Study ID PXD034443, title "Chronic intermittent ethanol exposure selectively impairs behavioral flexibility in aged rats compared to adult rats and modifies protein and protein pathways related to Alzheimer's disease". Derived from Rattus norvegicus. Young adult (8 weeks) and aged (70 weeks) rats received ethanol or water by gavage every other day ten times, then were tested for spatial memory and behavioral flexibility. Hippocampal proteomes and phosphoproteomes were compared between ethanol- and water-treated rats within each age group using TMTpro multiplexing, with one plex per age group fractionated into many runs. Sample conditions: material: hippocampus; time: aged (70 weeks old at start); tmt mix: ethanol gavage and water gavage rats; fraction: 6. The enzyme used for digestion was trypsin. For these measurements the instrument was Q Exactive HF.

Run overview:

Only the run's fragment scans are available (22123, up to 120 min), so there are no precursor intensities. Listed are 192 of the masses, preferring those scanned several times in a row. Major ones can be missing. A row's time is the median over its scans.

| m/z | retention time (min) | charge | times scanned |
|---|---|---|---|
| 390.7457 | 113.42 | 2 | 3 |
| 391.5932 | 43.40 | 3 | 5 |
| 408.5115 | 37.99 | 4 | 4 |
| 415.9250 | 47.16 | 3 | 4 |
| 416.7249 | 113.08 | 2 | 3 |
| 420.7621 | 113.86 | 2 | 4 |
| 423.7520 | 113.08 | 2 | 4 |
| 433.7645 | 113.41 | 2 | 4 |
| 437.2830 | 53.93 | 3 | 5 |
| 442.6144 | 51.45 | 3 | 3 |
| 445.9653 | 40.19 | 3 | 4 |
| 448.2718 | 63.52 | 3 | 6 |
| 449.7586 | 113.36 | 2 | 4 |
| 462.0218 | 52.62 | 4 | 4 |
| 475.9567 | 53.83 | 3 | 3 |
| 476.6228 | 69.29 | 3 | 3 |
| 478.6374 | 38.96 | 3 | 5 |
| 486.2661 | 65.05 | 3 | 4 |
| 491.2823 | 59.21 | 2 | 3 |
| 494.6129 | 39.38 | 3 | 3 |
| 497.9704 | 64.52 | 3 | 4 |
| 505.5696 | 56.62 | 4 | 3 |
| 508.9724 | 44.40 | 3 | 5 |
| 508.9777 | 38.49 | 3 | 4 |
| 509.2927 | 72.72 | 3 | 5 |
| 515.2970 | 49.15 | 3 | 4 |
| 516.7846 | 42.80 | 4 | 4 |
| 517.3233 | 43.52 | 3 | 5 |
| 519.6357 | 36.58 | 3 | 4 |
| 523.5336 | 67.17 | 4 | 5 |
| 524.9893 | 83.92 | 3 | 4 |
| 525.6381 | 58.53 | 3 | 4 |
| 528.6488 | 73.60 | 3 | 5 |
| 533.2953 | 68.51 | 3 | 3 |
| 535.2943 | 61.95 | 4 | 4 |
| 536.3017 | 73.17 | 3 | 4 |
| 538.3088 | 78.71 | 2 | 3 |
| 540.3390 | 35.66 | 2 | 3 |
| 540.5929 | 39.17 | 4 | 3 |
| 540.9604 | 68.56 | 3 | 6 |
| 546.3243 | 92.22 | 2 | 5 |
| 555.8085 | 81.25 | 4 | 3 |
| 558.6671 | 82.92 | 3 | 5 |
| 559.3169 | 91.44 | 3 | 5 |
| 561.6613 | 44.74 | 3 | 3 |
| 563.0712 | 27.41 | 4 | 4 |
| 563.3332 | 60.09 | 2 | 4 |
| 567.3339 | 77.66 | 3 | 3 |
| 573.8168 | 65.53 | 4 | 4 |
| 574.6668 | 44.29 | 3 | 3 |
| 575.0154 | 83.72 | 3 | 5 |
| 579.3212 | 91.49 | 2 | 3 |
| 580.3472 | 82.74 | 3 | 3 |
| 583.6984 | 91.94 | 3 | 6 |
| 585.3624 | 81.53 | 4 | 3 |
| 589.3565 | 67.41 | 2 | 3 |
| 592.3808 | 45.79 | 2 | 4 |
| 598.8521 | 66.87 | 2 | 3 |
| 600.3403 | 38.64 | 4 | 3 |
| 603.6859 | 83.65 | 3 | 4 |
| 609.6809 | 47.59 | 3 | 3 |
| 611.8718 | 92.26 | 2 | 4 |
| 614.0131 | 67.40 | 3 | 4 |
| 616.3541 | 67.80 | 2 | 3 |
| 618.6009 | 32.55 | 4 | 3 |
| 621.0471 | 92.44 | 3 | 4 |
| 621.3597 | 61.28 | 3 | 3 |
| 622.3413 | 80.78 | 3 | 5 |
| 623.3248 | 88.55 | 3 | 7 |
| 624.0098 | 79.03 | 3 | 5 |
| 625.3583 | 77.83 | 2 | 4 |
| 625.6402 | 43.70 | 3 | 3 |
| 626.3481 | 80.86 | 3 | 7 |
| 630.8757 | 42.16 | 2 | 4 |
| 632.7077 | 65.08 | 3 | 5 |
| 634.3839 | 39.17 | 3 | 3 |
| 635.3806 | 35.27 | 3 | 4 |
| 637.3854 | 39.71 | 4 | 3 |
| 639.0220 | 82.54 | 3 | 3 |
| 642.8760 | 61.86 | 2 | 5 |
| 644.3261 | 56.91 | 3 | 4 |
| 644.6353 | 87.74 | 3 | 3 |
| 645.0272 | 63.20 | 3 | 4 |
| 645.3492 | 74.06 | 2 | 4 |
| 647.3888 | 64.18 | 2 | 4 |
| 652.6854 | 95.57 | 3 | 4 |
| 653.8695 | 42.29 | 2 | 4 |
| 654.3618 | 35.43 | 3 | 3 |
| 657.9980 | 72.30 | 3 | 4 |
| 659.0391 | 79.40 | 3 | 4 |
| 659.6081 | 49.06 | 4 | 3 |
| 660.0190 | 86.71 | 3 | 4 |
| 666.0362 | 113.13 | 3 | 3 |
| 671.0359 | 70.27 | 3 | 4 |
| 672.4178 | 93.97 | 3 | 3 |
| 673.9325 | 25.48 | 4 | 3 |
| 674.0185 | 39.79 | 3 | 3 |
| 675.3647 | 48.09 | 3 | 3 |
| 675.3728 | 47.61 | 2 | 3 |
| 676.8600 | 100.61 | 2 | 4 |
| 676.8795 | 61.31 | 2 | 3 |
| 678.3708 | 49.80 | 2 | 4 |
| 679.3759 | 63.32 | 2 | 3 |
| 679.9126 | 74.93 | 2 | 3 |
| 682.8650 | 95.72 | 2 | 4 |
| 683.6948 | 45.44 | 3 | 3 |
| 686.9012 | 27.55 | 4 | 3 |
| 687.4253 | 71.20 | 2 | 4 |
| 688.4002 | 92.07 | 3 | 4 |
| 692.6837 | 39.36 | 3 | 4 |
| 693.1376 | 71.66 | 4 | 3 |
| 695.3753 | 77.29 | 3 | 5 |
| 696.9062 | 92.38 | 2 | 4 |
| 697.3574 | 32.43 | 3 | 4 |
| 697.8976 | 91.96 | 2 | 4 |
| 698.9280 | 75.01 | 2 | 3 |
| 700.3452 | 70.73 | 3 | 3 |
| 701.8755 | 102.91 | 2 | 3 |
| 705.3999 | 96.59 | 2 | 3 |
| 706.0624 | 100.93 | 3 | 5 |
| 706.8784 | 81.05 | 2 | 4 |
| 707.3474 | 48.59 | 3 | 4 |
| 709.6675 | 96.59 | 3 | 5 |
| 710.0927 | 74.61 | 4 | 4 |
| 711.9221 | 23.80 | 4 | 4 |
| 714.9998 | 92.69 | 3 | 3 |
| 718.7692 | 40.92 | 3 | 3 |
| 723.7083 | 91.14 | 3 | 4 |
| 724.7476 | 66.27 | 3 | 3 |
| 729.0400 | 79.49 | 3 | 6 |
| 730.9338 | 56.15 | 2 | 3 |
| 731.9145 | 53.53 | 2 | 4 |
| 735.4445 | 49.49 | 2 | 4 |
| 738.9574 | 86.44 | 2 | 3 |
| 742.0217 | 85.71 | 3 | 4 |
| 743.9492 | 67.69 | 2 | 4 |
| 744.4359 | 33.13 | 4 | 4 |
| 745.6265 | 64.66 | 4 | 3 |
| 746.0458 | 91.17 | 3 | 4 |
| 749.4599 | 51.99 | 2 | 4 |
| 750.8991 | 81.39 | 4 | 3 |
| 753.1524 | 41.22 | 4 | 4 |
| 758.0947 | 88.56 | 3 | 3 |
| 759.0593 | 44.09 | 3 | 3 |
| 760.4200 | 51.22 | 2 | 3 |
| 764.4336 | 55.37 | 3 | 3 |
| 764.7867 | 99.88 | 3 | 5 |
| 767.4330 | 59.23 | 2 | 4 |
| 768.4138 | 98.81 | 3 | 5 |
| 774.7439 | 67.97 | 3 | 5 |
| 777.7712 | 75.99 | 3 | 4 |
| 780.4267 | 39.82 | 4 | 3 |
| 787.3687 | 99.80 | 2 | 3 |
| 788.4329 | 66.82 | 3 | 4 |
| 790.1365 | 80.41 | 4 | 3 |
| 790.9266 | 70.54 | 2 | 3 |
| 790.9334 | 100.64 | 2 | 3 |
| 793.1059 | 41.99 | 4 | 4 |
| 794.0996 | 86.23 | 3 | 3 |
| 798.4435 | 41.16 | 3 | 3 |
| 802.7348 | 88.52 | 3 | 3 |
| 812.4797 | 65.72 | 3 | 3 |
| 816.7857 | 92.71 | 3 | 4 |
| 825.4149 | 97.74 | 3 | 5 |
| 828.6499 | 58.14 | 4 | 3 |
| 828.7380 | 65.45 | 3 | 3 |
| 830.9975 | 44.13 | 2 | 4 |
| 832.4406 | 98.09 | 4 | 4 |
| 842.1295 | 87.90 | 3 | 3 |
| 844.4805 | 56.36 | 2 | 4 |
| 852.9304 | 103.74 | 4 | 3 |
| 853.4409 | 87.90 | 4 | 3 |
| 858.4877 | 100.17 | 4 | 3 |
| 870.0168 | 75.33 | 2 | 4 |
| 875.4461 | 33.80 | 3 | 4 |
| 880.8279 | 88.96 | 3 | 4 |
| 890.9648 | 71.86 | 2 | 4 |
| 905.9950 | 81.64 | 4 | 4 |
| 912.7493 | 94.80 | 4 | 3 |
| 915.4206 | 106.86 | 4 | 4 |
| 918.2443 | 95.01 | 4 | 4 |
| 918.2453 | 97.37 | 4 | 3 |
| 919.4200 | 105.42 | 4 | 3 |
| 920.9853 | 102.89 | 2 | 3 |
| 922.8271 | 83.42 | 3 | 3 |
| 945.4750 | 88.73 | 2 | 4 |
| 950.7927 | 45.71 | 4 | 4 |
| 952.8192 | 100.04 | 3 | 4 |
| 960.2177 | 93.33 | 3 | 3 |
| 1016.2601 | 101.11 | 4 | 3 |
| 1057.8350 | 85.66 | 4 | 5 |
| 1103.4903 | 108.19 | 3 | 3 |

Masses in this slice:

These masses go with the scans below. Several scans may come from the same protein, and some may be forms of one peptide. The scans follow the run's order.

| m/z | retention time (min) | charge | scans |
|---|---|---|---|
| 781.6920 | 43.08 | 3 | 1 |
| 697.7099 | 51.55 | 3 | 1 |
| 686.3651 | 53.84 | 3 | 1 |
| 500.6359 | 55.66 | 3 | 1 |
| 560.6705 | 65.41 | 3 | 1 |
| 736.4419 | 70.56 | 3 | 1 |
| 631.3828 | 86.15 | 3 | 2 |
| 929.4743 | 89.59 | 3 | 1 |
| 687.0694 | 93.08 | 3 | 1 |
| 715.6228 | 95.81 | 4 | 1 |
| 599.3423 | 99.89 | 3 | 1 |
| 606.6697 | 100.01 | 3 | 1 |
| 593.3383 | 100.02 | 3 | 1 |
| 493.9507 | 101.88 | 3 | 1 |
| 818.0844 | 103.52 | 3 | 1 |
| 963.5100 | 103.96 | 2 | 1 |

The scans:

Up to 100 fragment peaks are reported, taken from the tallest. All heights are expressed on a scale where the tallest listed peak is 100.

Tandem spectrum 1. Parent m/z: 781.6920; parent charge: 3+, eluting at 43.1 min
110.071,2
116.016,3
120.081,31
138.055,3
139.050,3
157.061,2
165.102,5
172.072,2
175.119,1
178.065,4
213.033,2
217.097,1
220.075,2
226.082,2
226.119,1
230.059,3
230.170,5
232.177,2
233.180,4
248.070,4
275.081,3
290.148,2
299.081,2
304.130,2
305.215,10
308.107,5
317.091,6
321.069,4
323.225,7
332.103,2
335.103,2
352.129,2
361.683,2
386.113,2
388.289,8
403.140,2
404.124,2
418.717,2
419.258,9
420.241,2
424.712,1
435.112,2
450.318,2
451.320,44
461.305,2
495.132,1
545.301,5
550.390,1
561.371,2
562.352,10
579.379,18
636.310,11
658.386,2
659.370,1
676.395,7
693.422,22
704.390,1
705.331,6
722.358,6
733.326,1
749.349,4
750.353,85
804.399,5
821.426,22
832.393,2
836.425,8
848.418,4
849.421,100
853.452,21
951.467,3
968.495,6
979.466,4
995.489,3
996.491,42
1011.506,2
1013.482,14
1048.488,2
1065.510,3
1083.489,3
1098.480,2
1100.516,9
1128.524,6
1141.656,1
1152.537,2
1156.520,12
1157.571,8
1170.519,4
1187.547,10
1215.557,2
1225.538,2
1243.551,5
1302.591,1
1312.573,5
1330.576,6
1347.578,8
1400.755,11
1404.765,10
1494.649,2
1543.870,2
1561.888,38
Assignments: y1 +K[+304.2071] = 451.32, y2 +Q = 579.38, y3 +N = 693.42, y4 +C[+57.0215] = 853.45, y5 +C[+57.0215] = 1013.48, y6 +S = 1100.52, y7 +S = 1187.55, y8 +C[+57.0215] = 1347.58, y9 +F = 1494.65, b1 +[+304.2071]-N = 419.26, b3 +C[+57.0215]G = 636.31, b4 +N = 750.35, b5 +V = 849.42, b6 +F = 996.49, b7 +C[+57.0215] = 1156.52, b8 +S = 1243.55, b9 +S = 1330.58, y2-H2O = 561.37, y2-NH3 = 562.35, y3-NH3 = 676.40, y4-NH3 = 836.43, y4-NH3²⁺ = 418.72, y6-NH3 = 1083.49, y7-NH3 = 1170.52, b4-NH3 = 733.33, b5-NH3 = 832.39, b6-NH3 = 979.47, b8-H2O = 1225.54, b9-H2O = 1312.57, a4 = 722.36, a5 = 821.43, a6 = 968.50, a7 = 1128.52, a8 = 1215.56, a9 = 1302.59, internal GN = 172.07, internal C[+57.0215]S-CO = 220.08, internal C[+57.0215]S-H2O = 230.06, internal C[+57.0215]S = 248.07, internal C[+57.0215]N = 275.08, internal FC[+57.0215] = 308.11, internal C[+57.0215]SS-H2O = 317.09, internal C[+57.0215]C[+57.0215] = 321.07, internal C[+57.0215]GN = 332.10, internal C[+57.0215]SS = 335.10, internal C[+57.0215]NQ = 403.14, internal C[+57.0215]C[+57.0215]N = 435.11, internal C[+57.0215]SSC[+57.0215] = 495.13, imm F = 120.08, cleaved tag = 305.22
Leading candidate: [+304.2071]-NC[+57.0215]GNVFC[+57.0215]SSC[+57.0215]C[+57.0215]NQK[+304.2071] [99%]
From: Phosphatidylinositol-3,5-bisphosphate 3-phosphatase MTMR3 (Mtmr3, Q5PQT2)

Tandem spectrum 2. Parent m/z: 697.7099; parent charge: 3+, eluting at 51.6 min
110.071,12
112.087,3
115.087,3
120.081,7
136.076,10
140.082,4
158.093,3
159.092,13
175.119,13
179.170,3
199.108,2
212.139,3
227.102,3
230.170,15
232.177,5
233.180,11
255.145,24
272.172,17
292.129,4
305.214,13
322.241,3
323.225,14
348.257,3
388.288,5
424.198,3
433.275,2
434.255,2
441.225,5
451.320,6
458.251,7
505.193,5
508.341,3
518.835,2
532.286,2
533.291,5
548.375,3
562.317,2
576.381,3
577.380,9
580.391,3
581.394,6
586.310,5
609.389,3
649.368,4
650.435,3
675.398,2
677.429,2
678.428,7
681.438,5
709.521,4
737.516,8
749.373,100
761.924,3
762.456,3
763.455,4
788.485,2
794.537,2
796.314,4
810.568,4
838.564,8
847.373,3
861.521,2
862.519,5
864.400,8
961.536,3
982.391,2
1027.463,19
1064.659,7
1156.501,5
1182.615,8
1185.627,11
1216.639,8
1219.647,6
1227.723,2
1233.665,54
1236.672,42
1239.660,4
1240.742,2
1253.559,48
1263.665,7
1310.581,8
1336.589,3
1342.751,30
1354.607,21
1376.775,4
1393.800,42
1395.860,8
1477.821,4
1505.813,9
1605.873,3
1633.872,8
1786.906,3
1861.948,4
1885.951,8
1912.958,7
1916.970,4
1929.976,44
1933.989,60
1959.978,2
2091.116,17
Assignments: y1 +R = 175.12, y2 +P = 272.17, y3 +W = 458.25, y4 +Q = 586.31, y5 +Y = 749.37, y6 +D = 864.40, y7 +Y = 1027.46, y8 +E = 1156.50, y9 +P = 1253.56, y10 +T = 1354.61, b1 +[+304.2071]-K[+304.2071] = 737.52, b2 +T = 838.56, b4 +PE = 1064.66, b5 +Y = 1227.72, b6 +D = 1342.75, b7 +Y = 1505.81, b8 +Q = 1633.87, y1-NH3 = 158.09, y2-NH3 = 255.15, y3-NH3 = 441.23, y6-NH3 = 847.37, y10-H2O = 1336.59, a1 = 709.52, a2 = 810.57, a7 = 1477.82, a8 = 1605.87, prec = 2091.12, internal TP = 199.11, internal PE = 227.10, internal YQ = 292.13, internal PEYD = 505.19, internal PEYDYQ = 796.31, imm R-NH3 = 112.09, imm Y = 136.08, imm W = 159.09, cleaved tag = 305.21
Leading candidate: [+304.2071]-K[+304.2071]TPEYDYQWPR [99%]
From: Phosphorylase b kinase regulatory subunit (Phka2, A0A8I6A710)

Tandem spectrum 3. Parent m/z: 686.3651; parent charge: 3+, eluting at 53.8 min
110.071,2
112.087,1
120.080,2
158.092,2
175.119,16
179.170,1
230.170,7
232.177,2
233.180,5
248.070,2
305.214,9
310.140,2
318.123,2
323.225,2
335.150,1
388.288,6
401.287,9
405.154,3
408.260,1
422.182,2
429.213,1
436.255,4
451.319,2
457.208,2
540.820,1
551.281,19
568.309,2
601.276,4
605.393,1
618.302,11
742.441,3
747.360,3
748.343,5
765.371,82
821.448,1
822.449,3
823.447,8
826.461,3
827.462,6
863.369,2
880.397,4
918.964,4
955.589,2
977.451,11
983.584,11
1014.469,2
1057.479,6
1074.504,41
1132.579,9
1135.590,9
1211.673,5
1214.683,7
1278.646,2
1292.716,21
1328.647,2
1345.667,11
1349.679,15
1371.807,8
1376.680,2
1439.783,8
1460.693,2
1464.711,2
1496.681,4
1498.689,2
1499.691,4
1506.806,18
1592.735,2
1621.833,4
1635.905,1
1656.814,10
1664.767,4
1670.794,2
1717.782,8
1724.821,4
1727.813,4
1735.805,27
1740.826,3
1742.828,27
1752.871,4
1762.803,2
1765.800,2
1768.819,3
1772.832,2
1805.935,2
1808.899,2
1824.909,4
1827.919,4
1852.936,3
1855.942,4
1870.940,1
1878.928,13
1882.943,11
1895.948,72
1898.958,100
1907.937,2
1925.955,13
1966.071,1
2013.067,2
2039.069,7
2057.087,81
Assignments: y1 +R = 175.12, y2 +C[+57.0215] = 335.15, y3 +S = 422.18, y5 +PV = 618.30, y6 +F = 765.37, y7 +D = 880.40, y8 +P = 977.45, y9 +P = 1074.50, y10 +K[+304.2071] = 1506.81, y11 +D = 1621.83, b1 +[+304.2071]-M = 436.26, b2 +D = 551.28, b3 +K[+304.2071] = 983.58, b4²⁺ +P = 540.82, b6 +PD = 1292.72, b7 +F = 1439.78, b9 +PV = 1635.91, y1-NH3 = 158.09, y2-NH3 = 318.12, y3-NH3 = 405.15, y5-NH3 = 601.28, y6-H2O = 747.36, y6-NH3 = 748.34, y7-NH3 = 863.37, y9-NH3 = 1057.48, a1 = 408.26, a3 = 955.59, prec = 2057.09, internal PPD = 310.14, internal PPDF = 457.21, internal DK[+304.2071]PP = 742.44, imm R-NH3 = 112.09, imm F = 120.08, cleaved tag = 305.21
Leading candidate: [+304.2071]-MDK[+304.2071]PPDFPVSC[+57.0215]R [99%]
From: Katanin p60 ATPase-containing subunit A-like 1 (Katnal1, Q5XIK7)

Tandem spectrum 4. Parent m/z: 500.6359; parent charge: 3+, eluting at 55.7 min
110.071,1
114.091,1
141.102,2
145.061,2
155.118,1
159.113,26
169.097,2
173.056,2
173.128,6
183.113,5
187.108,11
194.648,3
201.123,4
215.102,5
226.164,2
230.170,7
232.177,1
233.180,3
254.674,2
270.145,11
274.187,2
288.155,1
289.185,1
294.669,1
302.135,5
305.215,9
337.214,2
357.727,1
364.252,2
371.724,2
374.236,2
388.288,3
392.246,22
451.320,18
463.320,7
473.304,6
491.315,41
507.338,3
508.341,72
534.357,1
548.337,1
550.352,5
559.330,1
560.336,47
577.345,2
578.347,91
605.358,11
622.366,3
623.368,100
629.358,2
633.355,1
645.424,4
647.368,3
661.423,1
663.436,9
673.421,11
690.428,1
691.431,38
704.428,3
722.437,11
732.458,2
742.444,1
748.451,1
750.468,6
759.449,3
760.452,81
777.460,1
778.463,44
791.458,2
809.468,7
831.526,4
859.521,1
Assignments: y1 +K[+304.2071] = 451.32, y1²⁺ = 226.16, y2 +G = 508.34, y2²⁺ = 254.67, y3 +D = 623.37, y4 +V = 722.44, y5 +S = 809.47, b1 +[+304.2071]-S = 392.25, b2 +V = 491.32, b3 +S = 578.35, b4 +L = 691.43, b5 +S = 778.46, y3-H2O = 605.36, y4-H2O = 704.43, y5-H2O = 791.46, b2-H2O = 473.30, b3-H2O = 560.34, b4-H2O = 673.42, b5-H2O = 760.45, b6-H2O = 859.52, a1 = 364.25, a2 = 463.32, a3 = 550.35, a4 = 663.44, a5 = 750.47, internal DG-CO = 145.06, internal VS-CO = 159.11, internal VS-H2O = 169.10, internal DG = 173.06, internal SL-CO = 173.13, internal SL-H2O = 183.11, internal VS = 187.11, internal SL = 201.12, internal VD = 215.10, internal SLS-H2O = 270.15, internal SLS = 288.16, internal SVD = 302.14, cleaved tag = 305.22
Leading candidate: [+304.2071]-SVSLSVDGK[+304.2071] [99%]
From: DIRAS family GTPase 1 (Diras1, D4A304)

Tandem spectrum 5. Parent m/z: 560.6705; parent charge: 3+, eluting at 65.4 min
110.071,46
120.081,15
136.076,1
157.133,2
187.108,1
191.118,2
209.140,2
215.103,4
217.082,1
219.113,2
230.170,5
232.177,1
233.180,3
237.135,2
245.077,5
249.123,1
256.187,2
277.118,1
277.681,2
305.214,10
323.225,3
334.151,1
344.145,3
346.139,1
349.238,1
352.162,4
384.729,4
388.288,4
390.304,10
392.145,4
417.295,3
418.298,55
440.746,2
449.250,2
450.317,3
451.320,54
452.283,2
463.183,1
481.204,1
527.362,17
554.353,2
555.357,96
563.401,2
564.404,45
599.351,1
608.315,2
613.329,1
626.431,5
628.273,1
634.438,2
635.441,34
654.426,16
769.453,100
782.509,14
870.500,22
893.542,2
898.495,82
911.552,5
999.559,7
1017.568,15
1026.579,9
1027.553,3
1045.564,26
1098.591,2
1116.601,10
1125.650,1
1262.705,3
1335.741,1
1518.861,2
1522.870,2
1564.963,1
Assignments: y1 +K[+304.2071] = 451.32, y2 +L = 564.40, y3 +A = 635.44, y4 +F = 782.51, y5 +E = 911.55, y6 +D = 1026.58, y7 +V = 1125.65, y8 +H = 1262.71, b1 +[+304.2071]-I = 418.30, b2 +H = 555.36, b3 +V = 654.43, b4 +D = 769.45, b5 +E = 898.50, b6 +F = 1045.56, b7 +A = 1116.60, y5-H2O = 893.54, b5-H2O²⁺ = 440.75, b6-H2O = 1027.55, b7-H2O = 1098.59, a1 = 390.30, a2 = 527.36, a3 = 626.43, a5 = 870.50, a6 = 1017.57, internal VD-CO = 187.11, internal FA-CO = 191.12, internal HV-CO = 209.14, internal VD = 215.10, internal DE-CO = 217.08, internal FA = 219.11, internal HV = 237.14, internal DE = 245.08, internal EF-CO = 249.12, internal EF = 277.12, internal VDE = 344.15, internal HVD = 352.16, internal DEF = 392.15, internal DEFA = 463.18, internal HVDE = 481.20, imm H = 110.07, imm F = 120.08, cleaved tag = 305.21
Leading candidate: [+304.2071]-IHVDEFALK[+304.2071] [99%]
From: Phospholipid-transporting ATPase (Atp11b, A0A8I6ATU1)

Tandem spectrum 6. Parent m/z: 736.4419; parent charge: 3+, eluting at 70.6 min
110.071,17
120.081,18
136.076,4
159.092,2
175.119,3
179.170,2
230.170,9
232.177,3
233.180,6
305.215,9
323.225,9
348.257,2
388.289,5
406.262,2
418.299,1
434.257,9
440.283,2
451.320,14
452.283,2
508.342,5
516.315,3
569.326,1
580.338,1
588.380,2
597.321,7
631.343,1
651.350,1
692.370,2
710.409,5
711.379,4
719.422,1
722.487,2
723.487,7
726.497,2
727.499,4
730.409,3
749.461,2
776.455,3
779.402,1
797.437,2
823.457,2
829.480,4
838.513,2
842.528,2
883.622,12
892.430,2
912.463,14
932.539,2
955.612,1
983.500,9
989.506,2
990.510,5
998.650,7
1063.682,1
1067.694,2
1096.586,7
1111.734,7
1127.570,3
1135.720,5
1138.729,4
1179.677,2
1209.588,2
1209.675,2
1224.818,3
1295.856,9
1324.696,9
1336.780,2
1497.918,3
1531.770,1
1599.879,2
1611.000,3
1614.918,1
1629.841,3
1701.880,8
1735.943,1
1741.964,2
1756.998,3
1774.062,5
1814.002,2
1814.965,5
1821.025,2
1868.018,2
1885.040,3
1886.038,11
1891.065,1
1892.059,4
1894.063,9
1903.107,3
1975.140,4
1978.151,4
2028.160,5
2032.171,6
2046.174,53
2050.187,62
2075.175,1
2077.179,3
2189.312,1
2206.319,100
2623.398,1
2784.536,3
Assignments: y1 +K[+304.2071] = 451.32, y2 +K[+304.2071] = 883.62, y3 +D = 998.65, y4 +L = 1111.73, y5 +L = 1224.82, y6 +A = 1295.86, y8 +SD = 1497.92, y8²⁺ = 749.46, y9 +L = 1611.00, y10 +Y = 1774.06, b1 +[+304.2071]-E = 434.26, b2 +Y = 597.32, b3 +L = 710.41, b4 +S = 797.44, b5 +D = 912.46, b6 +A = 983.50, b7 +L = 1096.59, b8 +L = 1209.68, b9 +D = 1324.70, b10 +K[+304.2071] = 1757.00, a1 = 406.26, a2 = 569.33, imm Y = 136.08, cleaved tag = 305.22
Leading candidate: [+304.2071]-EYLSDALLDK[+304.2071]K[+304.2071] [99%]
From: Kinase D-interacting substrate of 220 kDa (Kidins220, Q9EQG6)

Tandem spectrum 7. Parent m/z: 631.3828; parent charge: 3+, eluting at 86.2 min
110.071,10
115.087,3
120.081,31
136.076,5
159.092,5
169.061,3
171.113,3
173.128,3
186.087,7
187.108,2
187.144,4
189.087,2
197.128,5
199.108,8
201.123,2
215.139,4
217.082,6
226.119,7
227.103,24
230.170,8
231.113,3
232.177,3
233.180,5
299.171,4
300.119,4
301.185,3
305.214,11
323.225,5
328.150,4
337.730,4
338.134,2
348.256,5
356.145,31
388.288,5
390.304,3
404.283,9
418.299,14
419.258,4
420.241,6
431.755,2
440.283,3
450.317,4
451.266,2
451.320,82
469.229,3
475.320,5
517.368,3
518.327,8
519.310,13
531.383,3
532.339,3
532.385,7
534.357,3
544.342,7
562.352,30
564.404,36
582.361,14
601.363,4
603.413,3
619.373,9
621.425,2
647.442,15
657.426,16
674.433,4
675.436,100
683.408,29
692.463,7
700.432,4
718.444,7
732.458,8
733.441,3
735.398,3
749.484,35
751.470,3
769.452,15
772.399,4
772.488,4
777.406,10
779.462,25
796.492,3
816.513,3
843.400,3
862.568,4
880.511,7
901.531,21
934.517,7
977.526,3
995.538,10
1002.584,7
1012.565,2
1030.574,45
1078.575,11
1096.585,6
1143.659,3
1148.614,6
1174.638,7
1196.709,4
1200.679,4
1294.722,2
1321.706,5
Assignments: y1 +K[+304.2071] = 451.32, y2 +L = 564.40, y3 +Q = 692.46, y4 +G = 749.48, y5 +I = 862.57, b1 +[+304.2071]-L = 418.30, b2 +G = 475.32, b3 +S = 562.35, b4 +L = 675.44, b5 +P = 772.49, b6 +E = 901.53, b7 +E = 1030.57, b8 +I = 1143.66, b9 +G = 1200.68, y4-NH3 = 732.46, b3-H2O = 544.34, b4-H2O = 657.43, b7-H2O = 1012.57, a1 = 390.30, a3 = 534.36, a4 = 647.44, a7 = 1002.58, internal IG = 171.11, internal SL-CO = 173.13, internal GQ = 186.09, internal PE-CO = 199.11, internal SL = 201.12, internal PE = 227.10, internal IGQ = 299.17, internal PEE-H2O = 338.13, internal PEE = 356.15, internal LPEE = 469.23, cleaved tag = 305.21
Leading candidate: [+304.2071]-LGSLPEEIGQLK[+304.2071] [99%]
From: Leucine rich repeats and calponin homology domain containing 1 (Lrch1, F7FCE7)

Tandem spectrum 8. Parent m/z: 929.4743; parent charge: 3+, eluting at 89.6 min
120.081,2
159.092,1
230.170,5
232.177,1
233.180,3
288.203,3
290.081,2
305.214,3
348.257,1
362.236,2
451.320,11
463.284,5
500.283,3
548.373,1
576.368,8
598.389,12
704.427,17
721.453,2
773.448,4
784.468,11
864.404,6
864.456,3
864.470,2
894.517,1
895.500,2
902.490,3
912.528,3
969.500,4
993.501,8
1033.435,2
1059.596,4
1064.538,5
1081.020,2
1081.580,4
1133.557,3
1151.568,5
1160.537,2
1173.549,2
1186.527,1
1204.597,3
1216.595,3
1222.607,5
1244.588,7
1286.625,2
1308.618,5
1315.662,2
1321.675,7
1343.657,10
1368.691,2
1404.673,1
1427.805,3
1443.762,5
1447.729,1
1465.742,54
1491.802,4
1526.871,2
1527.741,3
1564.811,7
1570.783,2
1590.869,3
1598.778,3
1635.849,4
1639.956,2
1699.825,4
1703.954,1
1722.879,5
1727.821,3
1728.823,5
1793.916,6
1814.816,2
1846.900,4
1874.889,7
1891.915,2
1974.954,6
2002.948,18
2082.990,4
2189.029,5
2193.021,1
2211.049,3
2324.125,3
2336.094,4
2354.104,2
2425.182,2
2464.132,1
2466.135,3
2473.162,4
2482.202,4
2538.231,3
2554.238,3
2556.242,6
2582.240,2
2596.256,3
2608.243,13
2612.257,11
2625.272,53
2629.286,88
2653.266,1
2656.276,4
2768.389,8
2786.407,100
Assignments: -
Leading candidate: unknown

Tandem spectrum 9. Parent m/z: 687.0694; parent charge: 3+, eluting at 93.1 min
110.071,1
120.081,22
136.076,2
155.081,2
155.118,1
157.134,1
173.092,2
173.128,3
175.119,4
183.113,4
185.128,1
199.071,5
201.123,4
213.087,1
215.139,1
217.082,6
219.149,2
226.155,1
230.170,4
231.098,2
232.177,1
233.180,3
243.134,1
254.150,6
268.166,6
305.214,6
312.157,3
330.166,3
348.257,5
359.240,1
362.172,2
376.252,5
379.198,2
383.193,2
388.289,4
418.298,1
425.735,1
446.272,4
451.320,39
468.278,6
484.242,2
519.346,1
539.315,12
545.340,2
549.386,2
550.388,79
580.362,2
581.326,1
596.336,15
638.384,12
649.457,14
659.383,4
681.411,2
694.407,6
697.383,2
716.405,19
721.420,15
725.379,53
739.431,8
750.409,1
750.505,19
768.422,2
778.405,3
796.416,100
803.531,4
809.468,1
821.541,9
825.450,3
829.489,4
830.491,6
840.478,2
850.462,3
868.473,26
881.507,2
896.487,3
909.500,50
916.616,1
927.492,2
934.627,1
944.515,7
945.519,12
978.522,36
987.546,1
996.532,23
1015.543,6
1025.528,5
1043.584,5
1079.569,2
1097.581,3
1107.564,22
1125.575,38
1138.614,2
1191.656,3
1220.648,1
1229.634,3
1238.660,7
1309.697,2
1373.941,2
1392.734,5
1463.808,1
Assignments: y1 +K[+304.2071] = 451.32, y2 +V = 550.39, y3 +V = 649.46, y4 +T = 750.51, y5 +A = 821.54, y6 +L = 934.63, b1 +[+304.2071]-Y = 468.28, b2 +Q = 596.34, b3 +E = 725.38, b4 +A = 796.42, b5 +L = 909.50, b6 +S = 996.53, b7 +E = 1125.58, b8 +L = 1238.66, b9 +A = 1309.70, y5-H2O = 803.53, y6-H2O = 916.62, b4-H2O = 778.41, b6-H2O = 978.52, b7-H2O = 1107.56, b8-H2O = 1220.65, b10-H2O = 1392.73, a3 = 697.38, a4 = 768.42, a5 = 881.51, a7 = 1097.58, internal AT-H2O = 155.08, internal AL-CO = 157.13, internal AT = 173.09, internal LS-CO = 173.13, internal LS-H2O = 183.11, internal AL = 185.13, internal SE-H2O = 199.07, internal LS = 201.12, internal EL-CO = 215.14, internal SE = 217.08, internal EL = 243.13, internal LSE-H2O = 312.16, internal LSE = 330.17, imm Y = 136.08, cleaved tag = 305.21
Leading candidate: [+304.2071]-YQEALSELATVVK[+304.2071] [99%]
From: Protein C1orf43 homolog (Q5XII8)

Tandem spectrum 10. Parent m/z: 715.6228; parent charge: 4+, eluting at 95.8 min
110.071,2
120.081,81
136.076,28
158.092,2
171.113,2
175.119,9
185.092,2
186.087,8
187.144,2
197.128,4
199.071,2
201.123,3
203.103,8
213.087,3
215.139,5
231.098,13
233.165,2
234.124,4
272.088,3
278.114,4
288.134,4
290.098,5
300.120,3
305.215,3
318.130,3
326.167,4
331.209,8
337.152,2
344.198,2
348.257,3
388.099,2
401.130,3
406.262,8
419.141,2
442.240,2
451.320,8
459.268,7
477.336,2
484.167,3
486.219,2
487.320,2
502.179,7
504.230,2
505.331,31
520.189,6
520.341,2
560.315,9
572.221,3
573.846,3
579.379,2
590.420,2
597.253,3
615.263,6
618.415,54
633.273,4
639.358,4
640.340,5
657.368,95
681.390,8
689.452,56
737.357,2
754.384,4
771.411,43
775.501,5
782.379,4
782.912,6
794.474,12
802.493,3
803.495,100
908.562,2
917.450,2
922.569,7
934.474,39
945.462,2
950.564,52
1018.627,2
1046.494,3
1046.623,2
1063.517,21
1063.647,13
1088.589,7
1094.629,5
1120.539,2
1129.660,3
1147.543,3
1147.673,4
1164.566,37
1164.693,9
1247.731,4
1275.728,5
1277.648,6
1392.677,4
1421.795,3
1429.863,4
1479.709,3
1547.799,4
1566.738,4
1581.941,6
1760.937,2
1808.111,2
Assignments: y1 +R = 175.12, y3 +GV = 331.21, y4 +Q = 459.27, y5 +T = 560.32, y6 +P = 657.37, y7 +N = 771.41, y8 +Y = 934.47, y9 +E = 1063.52, y10 +T = 1164.57, y11 +I = 1277.65, y12 +D = 1392.68, y13 +S = 1479.71, y14 +S = 1566.74, b1 +[+304.2071]-T = 406.26, b2 +V = 505.33, b3 +L = 618.42, b4 +A = 689.45, b5 +N = 803.50, b6 +F = 950.56, b7 +L = 1063.65, b8 +T = 1164.69, y1-NH3 = 158.09, y4-NH3 = 442.24, y6-H2O = 639.36, y6-NH3 = 640.34, y7-NH3 = 754.38, y8-NH3 = 917.45, y9-NH3 = 1046.49, y10-NH3 = 1147.54, b2-H2O = 487.32, b7-NH3 = 1046.62, b8-NH3 = 1147.67, b9-H2O = 1275.73, a2 = 477.34, a3 = 590.42, a5 = 775.50, a6 = 922.57, internal AN = 186.09, internal LT-CO = 187.14, internal LT-H2O = 197.13, internal TE-CO = 203.10, internal TE-H2O = 213.09, internal LT = 215.14, internal TE = 231.10, internal SSD-H2O = 272.09, internal YN = 278.11, internal SSD = 290.10, internal TES-H2O = 300.12, internal TES = 318.13, internal ESSD = 419.14, imm F = 120.08, imm Y = 136.08, cleaved tag = 305.22
Leading candidate: [+304.2071]-TVLANFLTESSDITEYNPTQGVR [99%]
From: Intraflagellar transport protein 22 homolog (Ift22, Q5FVJ7)

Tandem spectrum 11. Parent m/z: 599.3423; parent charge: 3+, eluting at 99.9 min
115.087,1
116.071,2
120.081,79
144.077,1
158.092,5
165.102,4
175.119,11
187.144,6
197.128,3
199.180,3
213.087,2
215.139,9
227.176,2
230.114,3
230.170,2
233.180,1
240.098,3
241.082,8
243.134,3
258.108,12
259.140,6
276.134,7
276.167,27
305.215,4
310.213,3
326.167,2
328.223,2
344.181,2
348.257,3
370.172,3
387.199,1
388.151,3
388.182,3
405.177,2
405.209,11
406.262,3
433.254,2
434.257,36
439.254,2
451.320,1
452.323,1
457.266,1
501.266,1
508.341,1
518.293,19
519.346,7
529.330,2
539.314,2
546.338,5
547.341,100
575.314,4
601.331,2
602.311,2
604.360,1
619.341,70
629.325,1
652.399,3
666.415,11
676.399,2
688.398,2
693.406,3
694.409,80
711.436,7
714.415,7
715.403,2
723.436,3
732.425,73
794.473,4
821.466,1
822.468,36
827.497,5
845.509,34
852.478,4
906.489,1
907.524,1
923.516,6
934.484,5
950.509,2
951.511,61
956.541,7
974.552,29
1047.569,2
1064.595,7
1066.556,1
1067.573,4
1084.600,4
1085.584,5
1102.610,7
Assignments: y1 +R = 175.12, y2 +T = 276.17, y3 +E = 405.21, y4 +L = 518.29, y5 +T = 619.34, y6 +L = 732.43, y7 +L = 845.51, y8 +E = 974.55, y9 +Q = 1102.61, b1 +[+304.2071]-E = 434.26, b2 +L = 547.34, b3 +F = 694.41, b4 +Q = 822.47, b5 +E = 951.51, b6 +L = 1064.60, y1-NH3 = 158.09, y2-NH3 = 259.14, y3-H2O = 387.20, y3-NH3 = 388.18, y4-NH3 = 501.27, y5-H2O = 601.33, y5-NH3 = 602.31, y6-H2O = 714.42, y6-NH3 = 715.40, y7-H2O = 827.50, y8-H2O = 956.54, y9-H2O = 1084.60, y9-NH3 = 1085.58, b2-H2O = 529.33, b3-H2O = 676.40, b5-NH3 = 934.48, b6-NH3 = 1047.57, a1 = 406.26, a2 = 519.35, a3 = 666.42, a4 = 794.47, a5 = 923.52, internal LT-CO = 187.14, internal LT-H2O = 197.13, internal LL-CO = 199.18, internal LT = 215.14, internal LL = 227.18, internal QE-CO = 230.11, internal QE-H2O = 240.10, internal EL = 243.13, internal QE = 258.11, internal FQ = 276.13, internal LLT-H2O = 310.21, internal LLT = 328.22, internal TLE = 344.18, internal FQE = 405.18, internal ELLT = 457.27, imm F = 120.08, cleaved tag = 305.22
Leading candidate: [+304.2071]-ELFQELLTLETR [99%]
From: DIRAS family GTPase 1 (Diras1, D4A304)

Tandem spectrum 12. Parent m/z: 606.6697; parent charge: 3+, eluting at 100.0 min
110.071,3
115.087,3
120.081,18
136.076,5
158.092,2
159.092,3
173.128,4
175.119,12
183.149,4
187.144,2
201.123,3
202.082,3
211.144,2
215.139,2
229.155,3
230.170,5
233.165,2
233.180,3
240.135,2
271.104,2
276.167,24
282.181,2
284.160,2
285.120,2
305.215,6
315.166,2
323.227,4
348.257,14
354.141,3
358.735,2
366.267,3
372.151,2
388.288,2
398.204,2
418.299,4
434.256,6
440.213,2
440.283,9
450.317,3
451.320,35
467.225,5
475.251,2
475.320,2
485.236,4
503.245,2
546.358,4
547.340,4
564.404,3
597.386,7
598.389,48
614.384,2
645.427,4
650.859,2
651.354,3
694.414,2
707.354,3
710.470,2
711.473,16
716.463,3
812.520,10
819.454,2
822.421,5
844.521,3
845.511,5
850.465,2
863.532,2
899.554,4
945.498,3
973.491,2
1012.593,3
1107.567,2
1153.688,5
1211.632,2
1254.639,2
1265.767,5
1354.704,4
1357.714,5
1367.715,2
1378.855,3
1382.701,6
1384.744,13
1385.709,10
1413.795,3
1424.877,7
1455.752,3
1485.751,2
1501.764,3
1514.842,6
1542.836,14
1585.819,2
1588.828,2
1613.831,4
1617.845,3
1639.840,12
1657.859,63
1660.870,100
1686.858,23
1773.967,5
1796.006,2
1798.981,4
Against scan 11, this peptide measures about 21.98 Da heavier. The peaks in common include that scan's b1, b2, b3, y1, y2 and y7. Shifted by that mass: scan 11's b5 to 973.49.
Assignments: y1 +R = 175.12, y2 +T = 276.17, y7 = 845.51, y11 = 1384.74, b1 +[+304.2071]-E = 434.26, b2 +L = 547.34, b3 +F = 694.41, b5 +QE[+21.9819] = 973.49, b9 = 1413.80, b10 +E = 1542.84, y1-NH3 = 158.09, y9-NH3 = 1107.57, y10-NH3 = 1254.64, y11-NH3 = 1367.72, a5 = 945.50, a10 = 1514.84, imm F = 120.08, cleaved tag = 305.22
Leading candidate: [+304.2071]-ELFQELLTLETR with a sodium ion in place of a proton (+21.982 Da) (unlocalised) [90%]
From: DIRAS family GTPase 1 (Diras1, D4A304)

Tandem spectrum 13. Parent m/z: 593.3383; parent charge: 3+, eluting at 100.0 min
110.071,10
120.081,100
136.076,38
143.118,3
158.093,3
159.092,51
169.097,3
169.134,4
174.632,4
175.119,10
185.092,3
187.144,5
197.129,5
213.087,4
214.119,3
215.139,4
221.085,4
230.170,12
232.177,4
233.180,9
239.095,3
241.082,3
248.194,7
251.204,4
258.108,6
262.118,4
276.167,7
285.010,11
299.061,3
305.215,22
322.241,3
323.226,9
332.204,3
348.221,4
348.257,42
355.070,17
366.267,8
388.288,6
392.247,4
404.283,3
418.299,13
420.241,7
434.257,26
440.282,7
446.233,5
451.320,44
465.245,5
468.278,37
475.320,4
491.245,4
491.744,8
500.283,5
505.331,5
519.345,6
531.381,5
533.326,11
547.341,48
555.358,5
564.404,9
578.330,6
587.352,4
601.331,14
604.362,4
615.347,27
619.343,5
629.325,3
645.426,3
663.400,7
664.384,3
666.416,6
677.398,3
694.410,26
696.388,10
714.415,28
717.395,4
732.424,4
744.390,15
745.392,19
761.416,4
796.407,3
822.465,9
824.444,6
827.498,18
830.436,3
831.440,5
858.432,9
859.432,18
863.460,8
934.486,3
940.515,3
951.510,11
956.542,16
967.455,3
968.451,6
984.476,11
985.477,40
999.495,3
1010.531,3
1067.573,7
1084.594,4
Assignments: -
Leading candidate: unidentified

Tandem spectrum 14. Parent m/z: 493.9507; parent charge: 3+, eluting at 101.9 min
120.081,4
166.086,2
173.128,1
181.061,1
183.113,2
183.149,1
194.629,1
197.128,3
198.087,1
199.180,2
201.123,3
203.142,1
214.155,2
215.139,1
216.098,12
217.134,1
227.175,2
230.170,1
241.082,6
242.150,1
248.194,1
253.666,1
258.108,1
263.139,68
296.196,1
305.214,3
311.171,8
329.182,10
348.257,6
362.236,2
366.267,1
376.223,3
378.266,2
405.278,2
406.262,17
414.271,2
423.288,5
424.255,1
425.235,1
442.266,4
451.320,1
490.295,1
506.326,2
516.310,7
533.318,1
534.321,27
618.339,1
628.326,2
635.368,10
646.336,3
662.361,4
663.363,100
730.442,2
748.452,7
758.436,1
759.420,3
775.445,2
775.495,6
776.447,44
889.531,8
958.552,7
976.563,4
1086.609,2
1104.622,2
Assignments: y1 +F = 166.09, y2 +P = 263.14, y3 +L = 376.22, b1 +[+304.2071]-T = 406.26, b2 +Q = 534.32, b3 +E = 663.36, b4 +I = 776.45, b5 +L = 889.53, b6 +S = 976.56, b7 +Q = 1104.62, b2-H2O = 516.31, b3-NH3 = 646.34, b4-H2O = 758.44, b4-NH3 = 759.42, b6-H2O = 958.55, b7-H2O = 1086.61, a1 = 378.27, a2 = 506.33, a3 = 635.37, a4 = 748.45, internal LS-CO = 173.13, internal LS-H2O = 183.11, internal SQ-H2O = 198.09, internal IL-CO = 199.18, internal LS = 201.12, internal QL-CO = 214.16, internal SQ = 216.10, internal IL = 227.18, internal QL = 242.15, internal QE = 258.11, internal LSQ-H2O = 311.17, internal LSQ = 329.18, internal ILSQ = 442.27, imm F = 120.08, cleaved tag = 305.21
Leading candidate: [+304.2071]-TQEILSQLPF [99%]
From: Glutaredoxin-1 (Glrx, Q9ESH6)

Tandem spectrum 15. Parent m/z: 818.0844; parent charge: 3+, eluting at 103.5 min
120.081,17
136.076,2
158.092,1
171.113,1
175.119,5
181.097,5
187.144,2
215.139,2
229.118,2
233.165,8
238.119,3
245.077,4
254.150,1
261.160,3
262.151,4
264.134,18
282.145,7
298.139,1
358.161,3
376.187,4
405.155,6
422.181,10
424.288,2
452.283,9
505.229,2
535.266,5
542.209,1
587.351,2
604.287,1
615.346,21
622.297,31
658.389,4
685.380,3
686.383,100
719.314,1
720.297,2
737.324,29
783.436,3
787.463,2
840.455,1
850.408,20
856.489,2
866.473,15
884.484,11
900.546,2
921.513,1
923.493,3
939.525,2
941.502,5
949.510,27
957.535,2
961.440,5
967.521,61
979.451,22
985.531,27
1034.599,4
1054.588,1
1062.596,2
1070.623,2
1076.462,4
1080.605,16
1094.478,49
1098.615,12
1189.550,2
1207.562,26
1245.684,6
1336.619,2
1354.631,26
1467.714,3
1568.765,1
Assignments: y1 +R = 175.12, y2 +S = 262.15, y3 +C[+57.0215] = 422.18, y4 +I = 535.27, y5 +S = 622.30, y6 +D = 737.32, y7 +I = 850.41, y8 +E = 979.45, y9 +D = 1094.48, y10 +I = 1207.56, y10²⁺ = 604.29, y11 +F = 1354.63, y12 +I = 1467.71, y13 +T = 1568.77, b1 +[+304.2071]-F = 452.28, b2 +Y = 615.35, b3 +A = 686.38, b4 +P = 783.44, b5 +T = 884.48, b6 +T = 985.53, b7 +I = 1098.62, b8 +F = 1245.68, y1-NH3 = 158.09, y3-NH3 = 405.16, y6-H2O = 719.31, y6-NH3 = 720.30, y8-H2O = 961.44, y9-H2O = 1076.46, y10-H2O = 1189.55, y11-H2O = 1336.62, b5-H2O = 866.47, b6-H2O = 967.52, b7-H2O = 1080.61, a1 = 424.29, a2 = 587.35, a3 = 658.39, a5 = 856.49, a6 = 957.54, a7 = 1070.62, internal TI-CO = 187.14, internal TI = 215.14, internal ID = 229.12, internal IF-CO = 233.17, internal DE = 245.08, internal IF = 261.16, internal IDE = 358.16, internal FID = 376.19, internal FIDE = 505.23, imm F = 120.08, imm Y = 136.08
Leading candidate: [+304.2071]-FYAPTTIFIDEIDSIC[+57.0215]SR [99%]
From: Katanin p60 ATPase-containing subunit A-like 1 (Katnal1, Q5XIK7)

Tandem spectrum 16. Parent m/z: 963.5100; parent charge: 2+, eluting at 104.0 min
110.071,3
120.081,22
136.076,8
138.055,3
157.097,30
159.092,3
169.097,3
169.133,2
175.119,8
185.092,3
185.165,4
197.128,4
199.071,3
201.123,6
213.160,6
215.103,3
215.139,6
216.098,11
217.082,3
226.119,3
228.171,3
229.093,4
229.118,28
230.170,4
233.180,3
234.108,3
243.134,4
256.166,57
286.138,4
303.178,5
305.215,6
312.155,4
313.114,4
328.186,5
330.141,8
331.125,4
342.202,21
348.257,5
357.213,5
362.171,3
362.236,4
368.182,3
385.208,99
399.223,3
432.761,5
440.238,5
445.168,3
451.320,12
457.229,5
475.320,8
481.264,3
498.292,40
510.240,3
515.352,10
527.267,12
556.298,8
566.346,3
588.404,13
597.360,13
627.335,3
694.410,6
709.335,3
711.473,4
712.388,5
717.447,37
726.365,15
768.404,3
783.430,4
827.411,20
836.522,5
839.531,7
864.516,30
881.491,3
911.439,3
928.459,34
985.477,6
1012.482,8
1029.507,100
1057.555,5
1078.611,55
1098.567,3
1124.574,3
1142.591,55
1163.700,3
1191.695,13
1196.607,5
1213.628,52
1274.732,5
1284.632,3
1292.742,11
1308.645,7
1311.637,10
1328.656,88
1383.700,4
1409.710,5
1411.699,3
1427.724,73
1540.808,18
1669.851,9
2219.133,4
Assignments: y2 +TN = 234.11, b1 +[+304.2071]-G = 362.24, b2 +L = 475.32, b3 +L = 588.40, b4 +E = 717.45, b5 +F = 864.52, b7 +VD = 1078.61, b8 +I = 1191.70, b9 +T = 1292.74, y2-H2O = 216.10, y2-NH3 = 217.08, y3-H2O = 330.14, y3-NH3 = 331.13, y4-NH3 = 445.17, b9-H2O = 1274.73, a5 = 836.52, a8 = 1163.70, imm F = 120.08, cleaved tag = 305.22
Leading candidate: [+304.2071]-GLLEFVDITATNNTN [99%]
From: Glutaredoxin-1 (Glrx, Q9ESH6)

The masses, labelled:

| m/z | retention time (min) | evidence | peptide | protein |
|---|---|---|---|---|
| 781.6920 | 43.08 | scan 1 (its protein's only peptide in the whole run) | [+304.2071]-NC[+57.0215]GNVFC[+57.0215]SSC[+57.0215]C[+57.0215]NQK[+304.2071] | Mtmr3 (rests on one peptide) |
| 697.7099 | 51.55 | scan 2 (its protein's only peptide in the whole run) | [+304.2071]-K[+304.2071]TPEYDYQWPR | Phka2 (rests on one peptide) |
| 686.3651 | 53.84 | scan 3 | [+304.2071]-MDK[+304.2071]PPDFPVSC[+57.0215]R | Katnal1 |
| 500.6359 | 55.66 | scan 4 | [+304.2071]-SVSLSVDGK[+304.2071] | Diras1 |
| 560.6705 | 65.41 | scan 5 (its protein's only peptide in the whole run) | [+304.2071]-IHVDEFALK[+304.2071] | Atp11b (rests on one peptide) |
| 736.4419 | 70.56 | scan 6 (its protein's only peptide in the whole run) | [+304.2071]-EYLSDALLDK[+304.2071]K[+304.2071] | Kidins220 (rests on one peptide) |
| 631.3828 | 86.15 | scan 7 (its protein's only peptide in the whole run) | [+304.2071]-LGSLPEEIGQLK[+304.2071] | Lrch1 (rests on one peptide) |
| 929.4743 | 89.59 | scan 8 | unassigned | - |
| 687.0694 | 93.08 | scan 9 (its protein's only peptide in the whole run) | [+304.2071]-YQEALSELATVVK[+304.2071] | Protein C1orf43 homolog (Q5XII8) (rests on one peptide) |
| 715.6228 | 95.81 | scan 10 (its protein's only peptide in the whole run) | [+304.2071]-TVLANFLTESSDITEYNPTQGVR | Ift22 (rests on one peptide) |
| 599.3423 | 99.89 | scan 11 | [+304.2071]-ELFQELLTLETR | Diras1 |
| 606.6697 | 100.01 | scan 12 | [+304.2071]-ELFQELLTLETR and a sodium ion in place of a proton (+21.982 Da), position not fixed by the fragments | Diras1 |
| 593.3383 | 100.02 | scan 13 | unassigned | - |
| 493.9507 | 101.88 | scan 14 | [+304.2071]-TQEILSQLPF | Glrx |
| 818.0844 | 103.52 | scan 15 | [+304.2071]-FYAPTTIFIDEIDSIC[+57.0215]SR | Katnal1 |
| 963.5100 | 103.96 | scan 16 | [+304.2071]-GLLEFVDITATNNTN | Glrx |

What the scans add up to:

- Scans 3 and 15: 2 peptides of Katanin p60 ATPase-containing subunit A-like 1 (Katnal1, Q5XIK7). These scans cover residues 78-89 and 296-313 of its 488 residues.
- Scans 4, 11 and 12: 2 peptides of DIRAS family GTPase 1 (Diras1, D4A304). These scans cover residues 159-170 and 172-180 of its 198 residues.
- Scans 14 and 16: 2 peptides of Glutaredoxin-1 (Glrx, Q9ESH6). These scans cover residues 29-38 and 41-55 of its 107 residues.